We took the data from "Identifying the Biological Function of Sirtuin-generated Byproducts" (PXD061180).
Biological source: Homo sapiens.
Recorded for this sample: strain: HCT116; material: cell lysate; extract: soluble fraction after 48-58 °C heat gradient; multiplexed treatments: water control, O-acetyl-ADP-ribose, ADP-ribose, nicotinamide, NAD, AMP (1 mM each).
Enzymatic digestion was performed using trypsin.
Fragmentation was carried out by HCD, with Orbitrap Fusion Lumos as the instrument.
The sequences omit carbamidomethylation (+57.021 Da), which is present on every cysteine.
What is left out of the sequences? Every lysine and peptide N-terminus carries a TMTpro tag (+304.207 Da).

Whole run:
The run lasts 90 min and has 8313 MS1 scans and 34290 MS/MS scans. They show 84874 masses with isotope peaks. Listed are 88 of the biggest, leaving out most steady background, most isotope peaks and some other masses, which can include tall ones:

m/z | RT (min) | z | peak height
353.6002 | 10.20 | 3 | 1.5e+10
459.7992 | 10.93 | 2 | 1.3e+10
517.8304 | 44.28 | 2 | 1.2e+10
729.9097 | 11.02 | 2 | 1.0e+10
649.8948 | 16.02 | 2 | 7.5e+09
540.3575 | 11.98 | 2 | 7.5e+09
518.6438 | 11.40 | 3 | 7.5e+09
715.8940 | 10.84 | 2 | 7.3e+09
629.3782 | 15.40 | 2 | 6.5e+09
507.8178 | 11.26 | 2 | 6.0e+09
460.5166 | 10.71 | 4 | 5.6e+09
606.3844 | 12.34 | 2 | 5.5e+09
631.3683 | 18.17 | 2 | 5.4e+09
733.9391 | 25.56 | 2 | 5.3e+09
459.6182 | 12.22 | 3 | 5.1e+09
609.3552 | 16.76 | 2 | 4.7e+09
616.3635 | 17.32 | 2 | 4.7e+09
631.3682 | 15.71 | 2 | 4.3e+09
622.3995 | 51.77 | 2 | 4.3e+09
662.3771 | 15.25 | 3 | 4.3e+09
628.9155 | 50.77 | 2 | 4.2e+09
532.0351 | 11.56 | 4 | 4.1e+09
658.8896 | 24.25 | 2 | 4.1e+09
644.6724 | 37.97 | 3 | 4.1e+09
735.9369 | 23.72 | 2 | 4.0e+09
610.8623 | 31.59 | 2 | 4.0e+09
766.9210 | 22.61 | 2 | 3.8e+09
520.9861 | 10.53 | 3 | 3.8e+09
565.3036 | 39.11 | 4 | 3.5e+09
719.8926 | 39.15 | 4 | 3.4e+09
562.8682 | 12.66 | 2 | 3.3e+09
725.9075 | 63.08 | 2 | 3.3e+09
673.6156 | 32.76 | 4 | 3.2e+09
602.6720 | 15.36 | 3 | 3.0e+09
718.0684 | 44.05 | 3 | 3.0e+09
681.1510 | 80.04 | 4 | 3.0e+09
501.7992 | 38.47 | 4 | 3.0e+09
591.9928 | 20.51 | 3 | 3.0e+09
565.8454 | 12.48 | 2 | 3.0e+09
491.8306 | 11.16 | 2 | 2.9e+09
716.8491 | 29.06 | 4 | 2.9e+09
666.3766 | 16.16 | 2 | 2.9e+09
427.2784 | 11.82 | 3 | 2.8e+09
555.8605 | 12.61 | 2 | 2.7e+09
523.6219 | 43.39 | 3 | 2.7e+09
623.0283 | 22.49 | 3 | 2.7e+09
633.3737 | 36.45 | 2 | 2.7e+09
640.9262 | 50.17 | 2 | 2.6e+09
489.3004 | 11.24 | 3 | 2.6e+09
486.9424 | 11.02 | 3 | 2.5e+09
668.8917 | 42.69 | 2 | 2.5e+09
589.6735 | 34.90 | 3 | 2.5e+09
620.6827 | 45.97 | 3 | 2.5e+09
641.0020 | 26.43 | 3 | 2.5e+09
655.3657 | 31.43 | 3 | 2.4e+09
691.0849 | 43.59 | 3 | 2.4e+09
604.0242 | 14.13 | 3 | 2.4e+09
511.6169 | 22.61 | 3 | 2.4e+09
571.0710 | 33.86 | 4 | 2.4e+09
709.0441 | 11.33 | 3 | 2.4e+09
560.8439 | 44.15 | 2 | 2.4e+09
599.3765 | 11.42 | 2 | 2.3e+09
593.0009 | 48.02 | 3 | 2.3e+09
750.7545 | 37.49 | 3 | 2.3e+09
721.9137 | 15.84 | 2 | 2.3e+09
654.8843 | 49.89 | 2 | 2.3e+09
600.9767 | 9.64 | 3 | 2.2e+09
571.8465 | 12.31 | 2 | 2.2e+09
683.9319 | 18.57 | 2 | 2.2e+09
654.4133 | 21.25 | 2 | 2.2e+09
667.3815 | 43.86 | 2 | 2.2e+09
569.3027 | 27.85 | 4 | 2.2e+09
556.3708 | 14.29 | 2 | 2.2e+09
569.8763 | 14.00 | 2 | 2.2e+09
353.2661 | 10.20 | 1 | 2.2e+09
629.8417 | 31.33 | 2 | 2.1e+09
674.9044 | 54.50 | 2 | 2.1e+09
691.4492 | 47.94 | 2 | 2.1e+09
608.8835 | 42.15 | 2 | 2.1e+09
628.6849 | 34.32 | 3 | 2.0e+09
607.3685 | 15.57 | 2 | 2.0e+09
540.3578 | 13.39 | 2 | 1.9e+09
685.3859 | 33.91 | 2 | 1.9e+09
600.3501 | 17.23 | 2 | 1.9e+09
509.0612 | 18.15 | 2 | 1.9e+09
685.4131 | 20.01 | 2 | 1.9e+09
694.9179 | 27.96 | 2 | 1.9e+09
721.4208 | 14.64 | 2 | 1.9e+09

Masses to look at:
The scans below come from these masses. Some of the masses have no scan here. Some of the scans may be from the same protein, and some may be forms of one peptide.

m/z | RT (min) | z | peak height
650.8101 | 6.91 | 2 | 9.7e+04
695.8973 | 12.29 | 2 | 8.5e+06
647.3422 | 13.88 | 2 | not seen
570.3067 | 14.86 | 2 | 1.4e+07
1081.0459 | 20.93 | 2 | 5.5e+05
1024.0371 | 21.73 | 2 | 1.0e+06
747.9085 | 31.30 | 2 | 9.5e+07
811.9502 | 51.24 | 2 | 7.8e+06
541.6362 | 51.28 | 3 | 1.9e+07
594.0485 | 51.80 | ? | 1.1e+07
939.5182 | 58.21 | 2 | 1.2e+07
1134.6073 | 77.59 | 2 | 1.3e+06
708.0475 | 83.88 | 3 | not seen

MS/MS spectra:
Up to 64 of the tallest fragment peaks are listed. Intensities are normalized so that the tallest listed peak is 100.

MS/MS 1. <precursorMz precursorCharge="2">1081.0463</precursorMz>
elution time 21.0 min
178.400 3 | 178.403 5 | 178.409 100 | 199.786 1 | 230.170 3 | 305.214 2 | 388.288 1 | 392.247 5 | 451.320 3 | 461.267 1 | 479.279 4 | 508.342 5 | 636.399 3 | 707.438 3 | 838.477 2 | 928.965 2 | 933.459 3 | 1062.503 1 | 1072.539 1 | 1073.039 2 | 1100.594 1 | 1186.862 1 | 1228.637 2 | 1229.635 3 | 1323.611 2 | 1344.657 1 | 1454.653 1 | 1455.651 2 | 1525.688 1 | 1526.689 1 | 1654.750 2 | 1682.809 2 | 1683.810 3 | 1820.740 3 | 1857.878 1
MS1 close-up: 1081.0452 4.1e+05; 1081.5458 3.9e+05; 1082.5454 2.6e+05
Best hit: SSPGGQDEGGFMAQGK (99%)
From: Paxillin (PXN, P49023)
Peak assignments: 451.320 = y1 | 508.342 = y2 | 636.399 = y3 | 707.438 = y4 | 838.477 = y5 | 1228.637 = y9 | 1682.809 = y14 | 392.247 = b1 | 479.279 = b2 | 933.459 = b7 | 1062.503 = b8 | 1323.611 = b11 | 1454.653 = b12 | 1525.688 = b13 | 461.267 = b2-H2O | 1072.539 = parent-NH3(2+) | 305.214 = intact tag | 1073.039 = parent-NH3(2+) 13C | 1229.635 = y9 13C | 1455.651 = b12 13C | 1526.689 = b13 13C | 1683.810 = y14 13C

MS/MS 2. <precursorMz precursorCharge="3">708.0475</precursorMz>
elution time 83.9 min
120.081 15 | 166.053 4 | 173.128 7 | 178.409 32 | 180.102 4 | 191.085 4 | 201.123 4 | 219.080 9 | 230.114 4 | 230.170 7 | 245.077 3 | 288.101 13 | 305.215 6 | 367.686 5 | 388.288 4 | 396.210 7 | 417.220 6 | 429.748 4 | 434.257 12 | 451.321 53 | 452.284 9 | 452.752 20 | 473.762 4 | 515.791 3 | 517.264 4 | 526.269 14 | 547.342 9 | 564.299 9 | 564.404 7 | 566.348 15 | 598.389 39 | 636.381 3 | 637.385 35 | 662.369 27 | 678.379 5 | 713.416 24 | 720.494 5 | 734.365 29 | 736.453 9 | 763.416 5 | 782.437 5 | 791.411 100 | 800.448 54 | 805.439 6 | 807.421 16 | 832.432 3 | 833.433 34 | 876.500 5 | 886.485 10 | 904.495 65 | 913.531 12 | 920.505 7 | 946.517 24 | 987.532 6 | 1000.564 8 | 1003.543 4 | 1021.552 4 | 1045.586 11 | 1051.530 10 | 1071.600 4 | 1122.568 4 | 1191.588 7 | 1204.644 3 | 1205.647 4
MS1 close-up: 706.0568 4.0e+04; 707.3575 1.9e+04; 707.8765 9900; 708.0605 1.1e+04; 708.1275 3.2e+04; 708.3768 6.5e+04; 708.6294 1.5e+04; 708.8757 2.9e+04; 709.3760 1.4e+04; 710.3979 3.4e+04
Best hit: ELDELM(ox)ASLSDFK (99%)
From: Paxillin (PXN, P49023)
Peak assignments: 451.321 = y1 | 598.389 = y2 | 713.416 = y3 | 800.448 = y4 | 913.531 = y5 | 1000.564 = y6 | 1071.600 = y7 | 434.257 = b1 | 547.342 = b2 | 662.369 = b3 | 791.411 = b4 | 904.495 = b5 | 1051.530 = b6 | 1122.568 = b7 | 782.437 = y4-H2O | 886.485 = b5-H2O | 987.532 = b6-CH4SO | 1191.588 = b8-H2O | 763.416 = a4 | 876.500 = a5 | 173.128 = internal SL-CO | 191.085 = internal M(ox)A-CO | 201.123 = internal SL | 219.080 = internal M(ox)A | 245.077 = internal DE | 120.081 = F immonium | 305.215 = intact tag

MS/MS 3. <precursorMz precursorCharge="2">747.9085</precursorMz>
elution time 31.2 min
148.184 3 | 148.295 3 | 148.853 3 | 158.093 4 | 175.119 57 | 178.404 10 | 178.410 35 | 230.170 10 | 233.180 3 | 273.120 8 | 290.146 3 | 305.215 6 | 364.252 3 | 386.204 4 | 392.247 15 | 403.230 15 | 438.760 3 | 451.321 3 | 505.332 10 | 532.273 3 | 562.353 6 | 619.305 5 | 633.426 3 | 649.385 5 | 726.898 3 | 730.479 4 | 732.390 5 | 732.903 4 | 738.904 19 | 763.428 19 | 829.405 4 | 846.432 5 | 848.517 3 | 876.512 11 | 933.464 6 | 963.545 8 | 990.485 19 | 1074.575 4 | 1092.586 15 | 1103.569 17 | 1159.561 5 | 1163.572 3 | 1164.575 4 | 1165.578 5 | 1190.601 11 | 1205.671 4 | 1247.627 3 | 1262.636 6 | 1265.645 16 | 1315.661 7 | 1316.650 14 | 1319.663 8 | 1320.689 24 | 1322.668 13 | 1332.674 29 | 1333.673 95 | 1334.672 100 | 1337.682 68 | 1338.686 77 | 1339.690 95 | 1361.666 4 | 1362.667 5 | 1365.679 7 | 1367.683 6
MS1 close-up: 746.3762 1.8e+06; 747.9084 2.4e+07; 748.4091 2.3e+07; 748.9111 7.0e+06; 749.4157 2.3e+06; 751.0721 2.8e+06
Best hit: SLGSNLSELDR (99%)
From: Paxillin (PXN, P49023)
Peak assignments: 175.119 = y1 | 290.146 = y2 | 403.230 = y3 | 532.273 = y4 | 619.305 = y5 | 732.390 = y6 | 846.432 = y7 | 933.464 = y8 | 990.485 = y9 | 1103.569 = y10 | 392.247 = b1 | 505.332 = b2 | 562.353 = b3 | 649.385 = b4 | 763.428 = b5 | 876.512 = b6 | 963.545 = b7 | 1092.586 = b8 | 1205.671 = b9 | 1320.689 = b10 | 158.093 = y1-NH3 | 273.120 = y2-NH3 | 386.204 = y3-NH3 | 829.405 = y7-NH3 | 1074.575 = b8-H2O | 364.252 = a1 | 848.517 = a6 | 738.904 = parent-H2O(2+) | 305.215 = intact tag

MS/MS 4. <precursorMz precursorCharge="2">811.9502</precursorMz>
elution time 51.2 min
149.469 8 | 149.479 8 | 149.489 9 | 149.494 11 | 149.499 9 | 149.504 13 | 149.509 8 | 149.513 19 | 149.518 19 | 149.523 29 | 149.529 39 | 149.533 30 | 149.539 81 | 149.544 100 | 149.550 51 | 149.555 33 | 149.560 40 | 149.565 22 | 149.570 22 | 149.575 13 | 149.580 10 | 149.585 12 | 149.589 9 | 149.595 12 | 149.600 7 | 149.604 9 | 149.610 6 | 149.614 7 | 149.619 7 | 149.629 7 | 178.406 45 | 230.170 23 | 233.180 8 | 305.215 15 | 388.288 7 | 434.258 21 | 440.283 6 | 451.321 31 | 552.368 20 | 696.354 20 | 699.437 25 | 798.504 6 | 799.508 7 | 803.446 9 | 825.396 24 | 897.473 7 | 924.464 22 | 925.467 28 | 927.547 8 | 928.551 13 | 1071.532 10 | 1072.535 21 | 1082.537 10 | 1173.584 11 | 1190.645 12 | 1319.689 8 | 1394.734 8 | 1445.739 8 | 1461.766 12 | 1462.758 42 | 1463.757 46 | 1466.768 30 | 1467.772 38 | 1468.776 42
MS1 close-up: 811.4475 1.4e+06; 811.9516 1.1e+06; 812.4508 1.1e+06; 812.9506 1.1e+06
Best hit: EFDEVFTK (99%)
From: Coiled-coil domain-containing protein 117 (CCDC117, Q8IWD4)
Peak assignments: 451.321 = y1 | 552.368 = y2 | 699.437 = y3 | 798.504 = y4 | 927.547 = y5 | 434.258 = b1 | 696.354 = b3 | 825.396 = b4 | 924.464 = b5 | 1071.532 = b6 | 305.215 = intact tag

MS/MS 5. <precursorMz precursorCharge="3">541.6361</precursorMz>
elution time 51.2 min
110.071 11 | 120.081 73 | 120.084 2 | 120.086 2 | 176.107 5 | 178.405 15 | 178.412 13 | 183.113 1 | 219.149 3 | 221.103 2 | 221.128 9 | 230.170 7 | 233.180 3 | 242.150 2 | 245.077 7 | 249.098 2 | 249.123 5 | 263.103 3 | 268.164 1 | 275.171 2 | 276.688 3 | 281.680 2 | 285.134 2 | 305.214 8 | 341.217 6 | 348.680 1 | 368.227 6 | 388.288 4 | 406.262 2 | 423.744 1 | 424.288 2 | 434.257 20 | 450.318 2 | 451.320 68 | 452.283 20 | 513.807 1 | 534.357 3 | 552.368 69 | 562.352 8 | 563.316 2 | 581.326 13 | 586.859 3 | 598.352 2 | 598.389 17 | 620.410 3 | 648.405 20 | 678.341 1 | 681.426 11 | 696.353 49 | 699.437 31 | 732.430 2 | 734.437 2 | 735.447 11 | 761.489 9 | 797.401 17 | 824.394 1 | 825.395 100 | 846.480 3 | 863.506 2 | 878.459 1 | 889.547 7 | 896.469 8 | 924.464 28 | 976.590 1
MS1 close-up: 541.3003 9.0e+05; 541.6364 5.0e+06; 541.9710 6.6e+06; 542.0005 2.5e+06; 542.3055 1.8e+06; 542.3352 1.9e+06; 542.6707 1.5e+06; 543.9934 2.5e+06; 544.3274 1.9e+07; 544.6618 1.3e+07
Same neutral mass as scan 4, at another charge and at about the same time. Recurring here: scan 4's b1, b3, b4, b5, y1, y2 and y3.
Best hit: EFDEVFTK (99%)
From: Coiled-coil domain-containing protein 117 (CCDC117, Q8IWD4)
Peak assignments: 451.320 = y1 | 552.368 = y2 | 276.688 = y2(2+) | 699.437 = y3 | 434.257 = b1 | 581.326 = b2 | 696.353 = b3 | 825.395 = b4 | 924.464 = b5 | 534.357 = y2-H2O | 681.426 = y3-H2O | 341.217 = y3-H2O(2+) | 563.316 = b2-H2O | 678.341 = b3-H2O | 406.262 = a1 | 797.401 = a4 | 896.469 = a5 | 221.128 = internal FT-CO | 245.077 = internal DE | 249.123 = internal FT | 263.103 = internal FD | 120.081 = F immonium | 305.214 = intact tag
Probably mixed in: FPVIQHFK (3+), giving 598.389 = y2 | 648.405 = b3 | 735.447 = y3 | 761.489 = b4 | 863.506 = y4 | 889.547 = b5 | 976.590 = y5

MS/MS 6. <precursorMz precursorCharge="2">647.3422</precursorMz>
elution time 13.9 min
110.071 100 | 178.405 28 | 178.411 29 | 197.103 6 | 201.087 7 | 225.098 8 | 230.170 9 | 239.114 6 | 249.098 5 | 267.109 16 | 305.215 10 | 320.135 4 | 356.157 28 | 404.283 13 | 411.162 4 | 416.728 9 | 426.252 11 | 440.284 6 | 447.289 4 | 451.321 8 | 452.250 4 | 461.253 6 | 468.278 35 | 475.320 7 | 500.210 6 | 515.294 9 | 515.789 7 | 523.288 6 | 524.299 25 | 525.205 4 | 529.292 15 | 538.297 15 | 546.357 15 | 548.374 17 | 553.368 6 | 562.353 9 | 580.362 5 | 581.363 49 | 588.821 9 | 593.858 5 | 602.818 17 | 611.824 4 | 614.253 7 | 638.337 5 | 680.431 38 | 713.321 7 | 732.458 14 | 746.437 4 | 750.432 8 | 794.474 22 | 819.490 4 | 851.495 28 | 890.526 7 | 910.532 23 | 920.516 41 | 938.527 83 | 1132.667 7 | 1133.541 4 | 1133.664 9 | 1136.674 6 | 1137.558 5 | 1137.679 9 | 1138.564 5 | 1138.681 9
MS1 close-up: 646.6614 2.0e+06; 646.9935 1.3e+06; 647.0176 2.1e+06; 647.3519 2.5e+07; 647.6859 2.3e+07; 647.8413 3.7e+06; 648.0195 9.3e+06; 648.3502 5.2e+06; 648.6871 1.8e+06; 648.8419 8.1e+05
Best hit: YIVNGSHEA (99%)
From: Eukaryotic translation initiation factor 5 (EIF5, P55010)
Peak assignments: 356.157 = y3 | 500.210 = y5 | 614.253 = y6 | 713.321 = y7 | 468.278 = b1 | 581.363 = b2 | 680.431 = b3 | 794.474 = b4 | 851.495 = b5 | 938.527 = b6 | 538.297 = b7(2+) | 602.818 = b8(2+) | 201.087 = y2-H2O | 920.516 = b6-H2O | 529.292 = b7-H2O(2+) | 440.284 = a1 | 553.368 = a2 | 910.532 = a6 | 638.337 = parent-H2O(2+) | 197.103 = internal SH-CO | 225.098 = internal SH | 239.114 = internal HE-CO | 249.098 = internal HE-H2O | 267.109 = internal HE | 411.162 = internal GSHE | 110.071 = H immonium | 305.215 = intact tag

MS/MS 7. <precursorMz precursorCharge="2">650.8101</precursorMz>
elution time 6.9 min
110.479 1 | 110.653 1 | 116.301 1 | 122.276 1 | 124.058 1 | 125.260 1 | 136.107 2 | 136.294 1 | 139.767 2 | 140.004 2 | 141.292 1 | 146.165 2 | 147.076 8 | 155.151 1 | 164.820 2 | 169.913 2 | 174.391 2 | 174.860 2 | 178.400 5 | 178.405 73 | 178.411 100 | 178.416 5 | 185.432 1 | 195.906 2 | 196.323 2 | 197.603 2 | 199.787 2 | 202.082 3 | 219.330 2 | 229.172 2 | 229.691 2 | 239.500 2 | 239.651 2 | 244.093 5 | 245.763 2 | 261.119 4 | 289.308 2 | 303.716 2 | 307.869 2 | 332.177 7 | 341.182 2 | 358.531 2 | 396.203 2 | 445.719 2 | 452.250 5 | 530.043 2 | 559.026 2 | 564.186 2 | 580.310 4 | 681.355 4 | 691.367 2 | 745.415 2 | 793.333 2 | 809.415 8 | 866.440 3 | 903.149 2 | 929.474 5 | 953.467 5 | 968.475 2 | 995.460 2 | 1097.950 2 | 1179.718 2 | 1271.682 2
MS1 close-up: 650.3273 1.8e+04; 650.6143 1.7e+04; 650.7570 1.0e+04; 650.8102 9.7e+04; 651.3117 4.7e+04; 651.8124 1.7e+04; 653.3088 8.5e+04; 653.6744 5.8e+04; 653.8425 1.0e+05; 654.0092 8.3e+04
Best hit: M(ox)QTQGSSNQ (90%)
From: Ribonuclease P protein subunit p21 (RPP21, Q9H633)
Peak assignments: 147.076 = y1 | 261.119 = y2 | 452.250 = b1 | 580.310 = b2 | 681.355 = b3 | 809.415 = b4 | 866.440 = b5 | 953.467 = b6 | 244.093 = y2-NH3 | 745.415 = b4-CH4SO

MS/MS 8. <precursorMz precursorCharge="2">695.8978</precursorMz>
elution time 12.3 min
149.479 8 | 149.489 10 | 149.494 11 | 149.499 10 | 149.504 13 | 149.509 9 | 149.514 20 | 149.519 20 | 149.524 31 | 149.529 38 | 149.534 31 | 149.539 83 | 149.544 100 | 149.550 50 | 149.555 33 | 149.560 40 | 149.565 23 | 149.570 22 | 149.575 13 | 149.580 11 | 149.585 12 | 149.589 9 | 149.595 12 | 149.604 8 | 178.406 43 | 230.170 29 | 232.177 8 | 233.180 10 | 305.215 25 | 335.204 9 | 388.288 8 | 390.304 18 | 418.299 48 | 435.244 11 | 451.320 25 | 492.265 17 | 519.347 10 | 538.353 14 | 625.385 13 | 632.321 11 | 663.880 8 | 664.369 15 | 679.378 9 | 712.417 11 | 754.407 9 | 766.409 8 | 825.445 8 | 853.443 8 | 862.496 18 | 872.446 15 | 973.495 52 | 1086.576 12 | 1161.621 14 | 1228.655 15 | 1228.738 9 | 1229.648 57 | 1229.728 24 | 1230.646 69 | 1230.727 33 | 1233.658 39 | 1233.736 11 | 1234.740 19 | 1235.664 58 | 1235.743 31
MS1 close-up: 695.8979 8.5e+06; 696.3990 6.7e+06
Best hit: ITCSSSK (85%); alternatively LTCSSSK (15%)
The I/L forms fit the peaks equally well.
From: Protein JTB (JTB, O76095) (or a close relative)
Peak assignments (top candidate): 451.320 = y1 | 538.353 = y2 | 625.385 = y3 | 712.417 = y4 | 872.446 = y5 | 973.495 = y6 | 418.299 = b1 | 519.347 = b2 | 679.378 = b3 | 766.409 = b4 | 853.443 = b5 | 390.304 = a1 | 825.445 = a5 | 305.215 = intact tag

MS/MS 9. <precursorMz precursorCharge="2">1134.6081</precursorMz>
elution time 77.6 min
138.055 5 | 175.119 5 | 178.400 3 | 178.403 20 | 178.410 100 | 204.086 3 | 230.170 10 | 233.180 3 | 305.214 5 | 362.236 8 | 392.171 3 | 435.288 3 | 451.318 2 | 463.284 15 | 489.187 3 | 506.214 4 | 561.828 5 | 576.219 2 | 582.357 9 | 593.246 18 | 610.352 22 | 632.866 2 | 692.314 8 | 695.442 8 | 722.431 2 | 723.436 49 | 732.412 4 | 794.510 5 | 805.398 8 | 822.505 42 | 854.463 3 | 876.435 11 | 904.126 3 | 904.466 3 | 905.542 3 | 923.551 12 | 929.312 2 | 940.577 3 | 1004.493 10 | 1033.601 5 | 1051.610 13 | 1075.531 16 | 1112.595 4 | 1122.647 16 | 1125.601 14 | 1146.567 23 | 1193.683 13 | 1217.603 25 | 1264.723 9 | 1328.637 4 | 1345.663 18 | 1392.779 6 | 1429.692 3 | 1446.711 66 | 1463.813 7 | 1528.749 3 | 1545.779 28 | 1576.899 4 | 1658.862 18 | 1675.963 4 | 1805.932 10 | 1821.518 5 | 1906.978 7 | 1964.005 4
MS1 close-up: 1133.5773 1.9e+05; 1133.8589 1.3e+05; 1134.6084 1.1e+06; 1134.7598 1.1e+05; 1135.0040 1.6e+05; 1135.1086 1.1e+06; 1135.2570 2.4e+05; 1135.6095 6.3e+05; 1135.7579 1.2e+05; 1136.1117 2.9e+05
Best hit: GTFLVTQAAAQALVSNGCR (99%)
From: (3R)-3-hydroxyacyl-CoA dehydrogenase (HSD17B8, Q92506)
Peak assignments: 175.119 = y1 | 392.171 = y3 | 506.214 = y4 | 593.246 = y5 | 692.314 = y6 | 805.398 = y7 | 876.435 = y8 | 1004.493 = y9 | 1075.531 = y10 | 1146.567 = y11 | 1217.603 = y12 | 1345.663 = y13 | 1446.711 = y14 | 1545.779 = y15 | 1658.862 = y16 | 1805.932 = y17 | 1906.978 = y18 | 362.236 = b1 | 463.284 = b2 | 610.352 = b3 | 723.436 = b4 | 822.505 = b5 | 923.551 = b6 | 1051.610 = b7 | 1122.647 = b8 | 1193.683 = b9 | 1264.723 = b10 | 1392.779 = b11 | 1463.813 = b12 | 1576.899 = b13 | 1675.963 = b14 | 489.187 = y4-NH3 | 576.219 = y5-NH3 | 1328.637 = y13-NH3 | 1429.692 = y14-NH3 | 1528.749 = y15-NH3 | 905.542 = b6-H2O | 1033.601 = b7-H2O | 435.288 = a2 | 582.357 = a3 | 695.442 = a4 | 794.510 = a5 | 1125.601 = parent-H2O(2+) | 305.214 = intact tag

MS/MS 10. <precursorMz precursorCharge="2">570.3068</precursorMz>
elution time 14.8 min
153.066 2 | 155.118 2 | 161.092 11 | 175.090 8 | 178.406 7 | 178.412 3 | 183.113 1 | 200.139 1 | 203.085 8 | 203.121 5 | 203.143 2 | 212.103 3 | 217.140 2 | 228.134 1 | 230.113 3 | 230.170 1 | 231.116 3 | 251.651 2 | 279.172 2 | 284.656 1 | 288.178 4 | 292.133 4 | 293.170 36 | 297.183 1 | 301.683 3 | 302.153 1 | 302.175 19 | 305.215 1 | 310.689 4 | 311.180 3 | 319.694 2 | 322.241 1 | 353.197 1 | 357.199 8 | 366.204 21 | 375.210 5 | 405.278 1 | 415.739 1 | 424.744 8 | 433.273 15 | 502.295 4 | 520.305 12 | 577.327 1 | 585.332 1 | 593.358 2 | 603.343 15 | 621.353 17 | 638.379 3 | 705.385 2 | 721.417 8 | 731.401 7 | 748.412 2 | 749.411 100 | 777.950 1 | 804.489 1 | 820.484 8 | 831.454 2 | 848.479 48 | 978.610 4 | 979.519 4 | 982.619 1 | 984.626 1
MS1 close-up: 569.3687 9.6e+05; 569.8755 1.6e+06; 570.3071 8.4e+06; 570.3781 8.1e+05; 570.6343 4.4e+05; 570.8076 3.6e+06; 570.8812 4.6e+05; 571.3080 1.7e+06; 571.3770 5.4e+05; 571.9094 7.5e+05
Best hit: QSTQVMAA (99%)
From: Protein TFG (TFG, Q92734)
Peak assignments: 161.092 = y2 | 292.133 = y3 | 433.273 = b1 | 520.305 = b2 | 621.353 = b3 | 749.411 = b4 | 848.479 = b5 | 979.519 = b6 | 502.295 = b2-H2O | 603.343 = b3-H2O | 731.401 = b4-H2O | 831.454 = b5-NH3 | 405.278 = a1 | 593.358 = a3 | 721.417 = a4 | 820.484 = a5 | 175.090 = internal MA-CO | 200.139 = internal QV-CO | 203.085 = internal MA | 203.121 = internal VM-CO | 212.103 = internal TQ-H2O | 228.134 = internal QV | 230.113 = internal TQ | 231.116 = internal VM | 302.153 = internal VMA | 305.215 = intact tag

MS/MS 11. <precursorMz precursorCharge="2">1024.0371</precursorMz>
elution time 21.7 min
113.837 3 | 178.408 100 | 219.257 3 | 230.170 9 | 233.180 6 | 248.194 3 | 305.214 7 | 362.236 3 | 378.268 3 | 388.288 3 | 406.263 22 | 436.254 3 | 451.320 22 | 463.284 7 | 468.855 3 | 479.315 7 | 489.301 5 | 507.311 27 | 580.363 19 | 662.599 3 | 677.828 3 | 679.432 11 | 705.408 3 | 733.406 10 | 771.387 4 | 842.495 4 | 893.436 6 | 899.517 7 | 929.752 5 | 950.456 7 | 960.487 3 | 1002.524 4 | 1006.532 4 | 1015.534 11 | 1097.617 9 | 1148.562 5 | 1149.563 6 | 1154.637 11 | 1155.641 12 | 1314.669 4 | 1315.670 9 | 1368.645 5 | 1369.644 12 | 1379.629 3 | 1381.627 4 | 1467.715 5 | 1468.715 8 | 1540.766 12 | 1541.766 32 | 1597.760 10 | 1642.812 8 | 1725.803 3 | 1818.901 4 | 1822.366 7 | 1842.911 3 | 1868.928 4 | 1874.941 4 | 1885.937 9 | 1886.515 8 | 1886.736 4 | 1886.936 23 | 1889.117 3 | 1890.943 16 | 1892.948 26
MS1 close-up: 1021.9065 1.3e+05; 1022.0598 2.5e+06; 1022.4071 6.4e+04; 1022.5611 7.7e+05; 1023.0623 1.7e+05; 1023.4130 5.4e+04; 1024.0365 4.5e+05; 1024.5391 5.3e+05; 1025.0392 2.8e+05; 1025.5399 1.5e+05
Best hit: TTPECGPTGYVEK (99%)
From: Protein JTB (JTB, O76095)
Peak assignments: 451.320 = y1 | 580.363 = y2 | 679.432 = y3 | 842.495 = y4 | 899.517 = y5 | 1097.617 = y7 | 1154.637 = y8 | 1314.669 = y9 | 1540.766 = y11 | 406.263 = b1 | 507.311 = b2 | 733.406 = b4 | 893.436 = b5 | 950.456 = b6 | 1148.562 = b8 | 1368.645 = b10 | 1467.715 = b11 | 489.301 = b2-H2O | 378.268 = a1 | 479.315 = a2 | 705.408 = a4 | 1015.534 = parent-NH3(2+) | 305.214 = intact tag | 1149.563 = b8 13C | 1155.641 = y8 13C | 1468.715 = b11 13C

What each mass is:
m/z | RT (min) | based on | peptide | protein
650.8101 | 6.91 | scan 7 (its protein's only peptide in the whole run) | M(ox)QTQGSSNQ | RPP21 (rests on one peptide)
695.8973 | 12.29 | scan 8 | ITCSSSK | JTB (or a close relative)
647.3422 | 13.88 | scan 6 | YIVNGSHEA | EIF5
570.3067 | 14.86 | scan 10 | QSTQVMAA | TFG
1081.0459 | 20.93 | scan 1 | SSPGGQDEGGFMAQGK | PXN
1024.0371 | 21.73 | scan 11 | TTPECGPTGYVEK | JTB
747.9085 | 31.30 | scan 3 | SLGSNLSELDR | PXN
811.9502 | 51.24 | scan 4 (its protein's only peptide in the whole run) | EFDEVFTK | CCDC117 (rests on one peptide)
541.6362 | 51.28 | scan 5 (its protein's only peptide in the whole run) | EFDEVFTK | CCDC117 (rests on one peptide)
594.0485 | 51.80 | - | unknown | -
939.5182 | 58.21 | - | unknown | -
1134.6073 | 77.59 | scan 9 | GTFLVTQAAAQALVSNGCR | HSD17B8
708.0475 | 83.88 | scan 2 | ELDELM(ox)ASLSDFK | PXN

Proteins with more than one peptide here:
- Scans 1, 2 and 3: 3 peptides of Paxillin (PXN, P49023). These scans cover residues 137-147, 265-277 and 302-317 of its 591 residues.
- Scans 8 and 11: 2 peptides of Protein JTB (JTB, O76095). These scans cover residues 70-89 of its 146 residues. 1 of the peptides could also come from a close relative.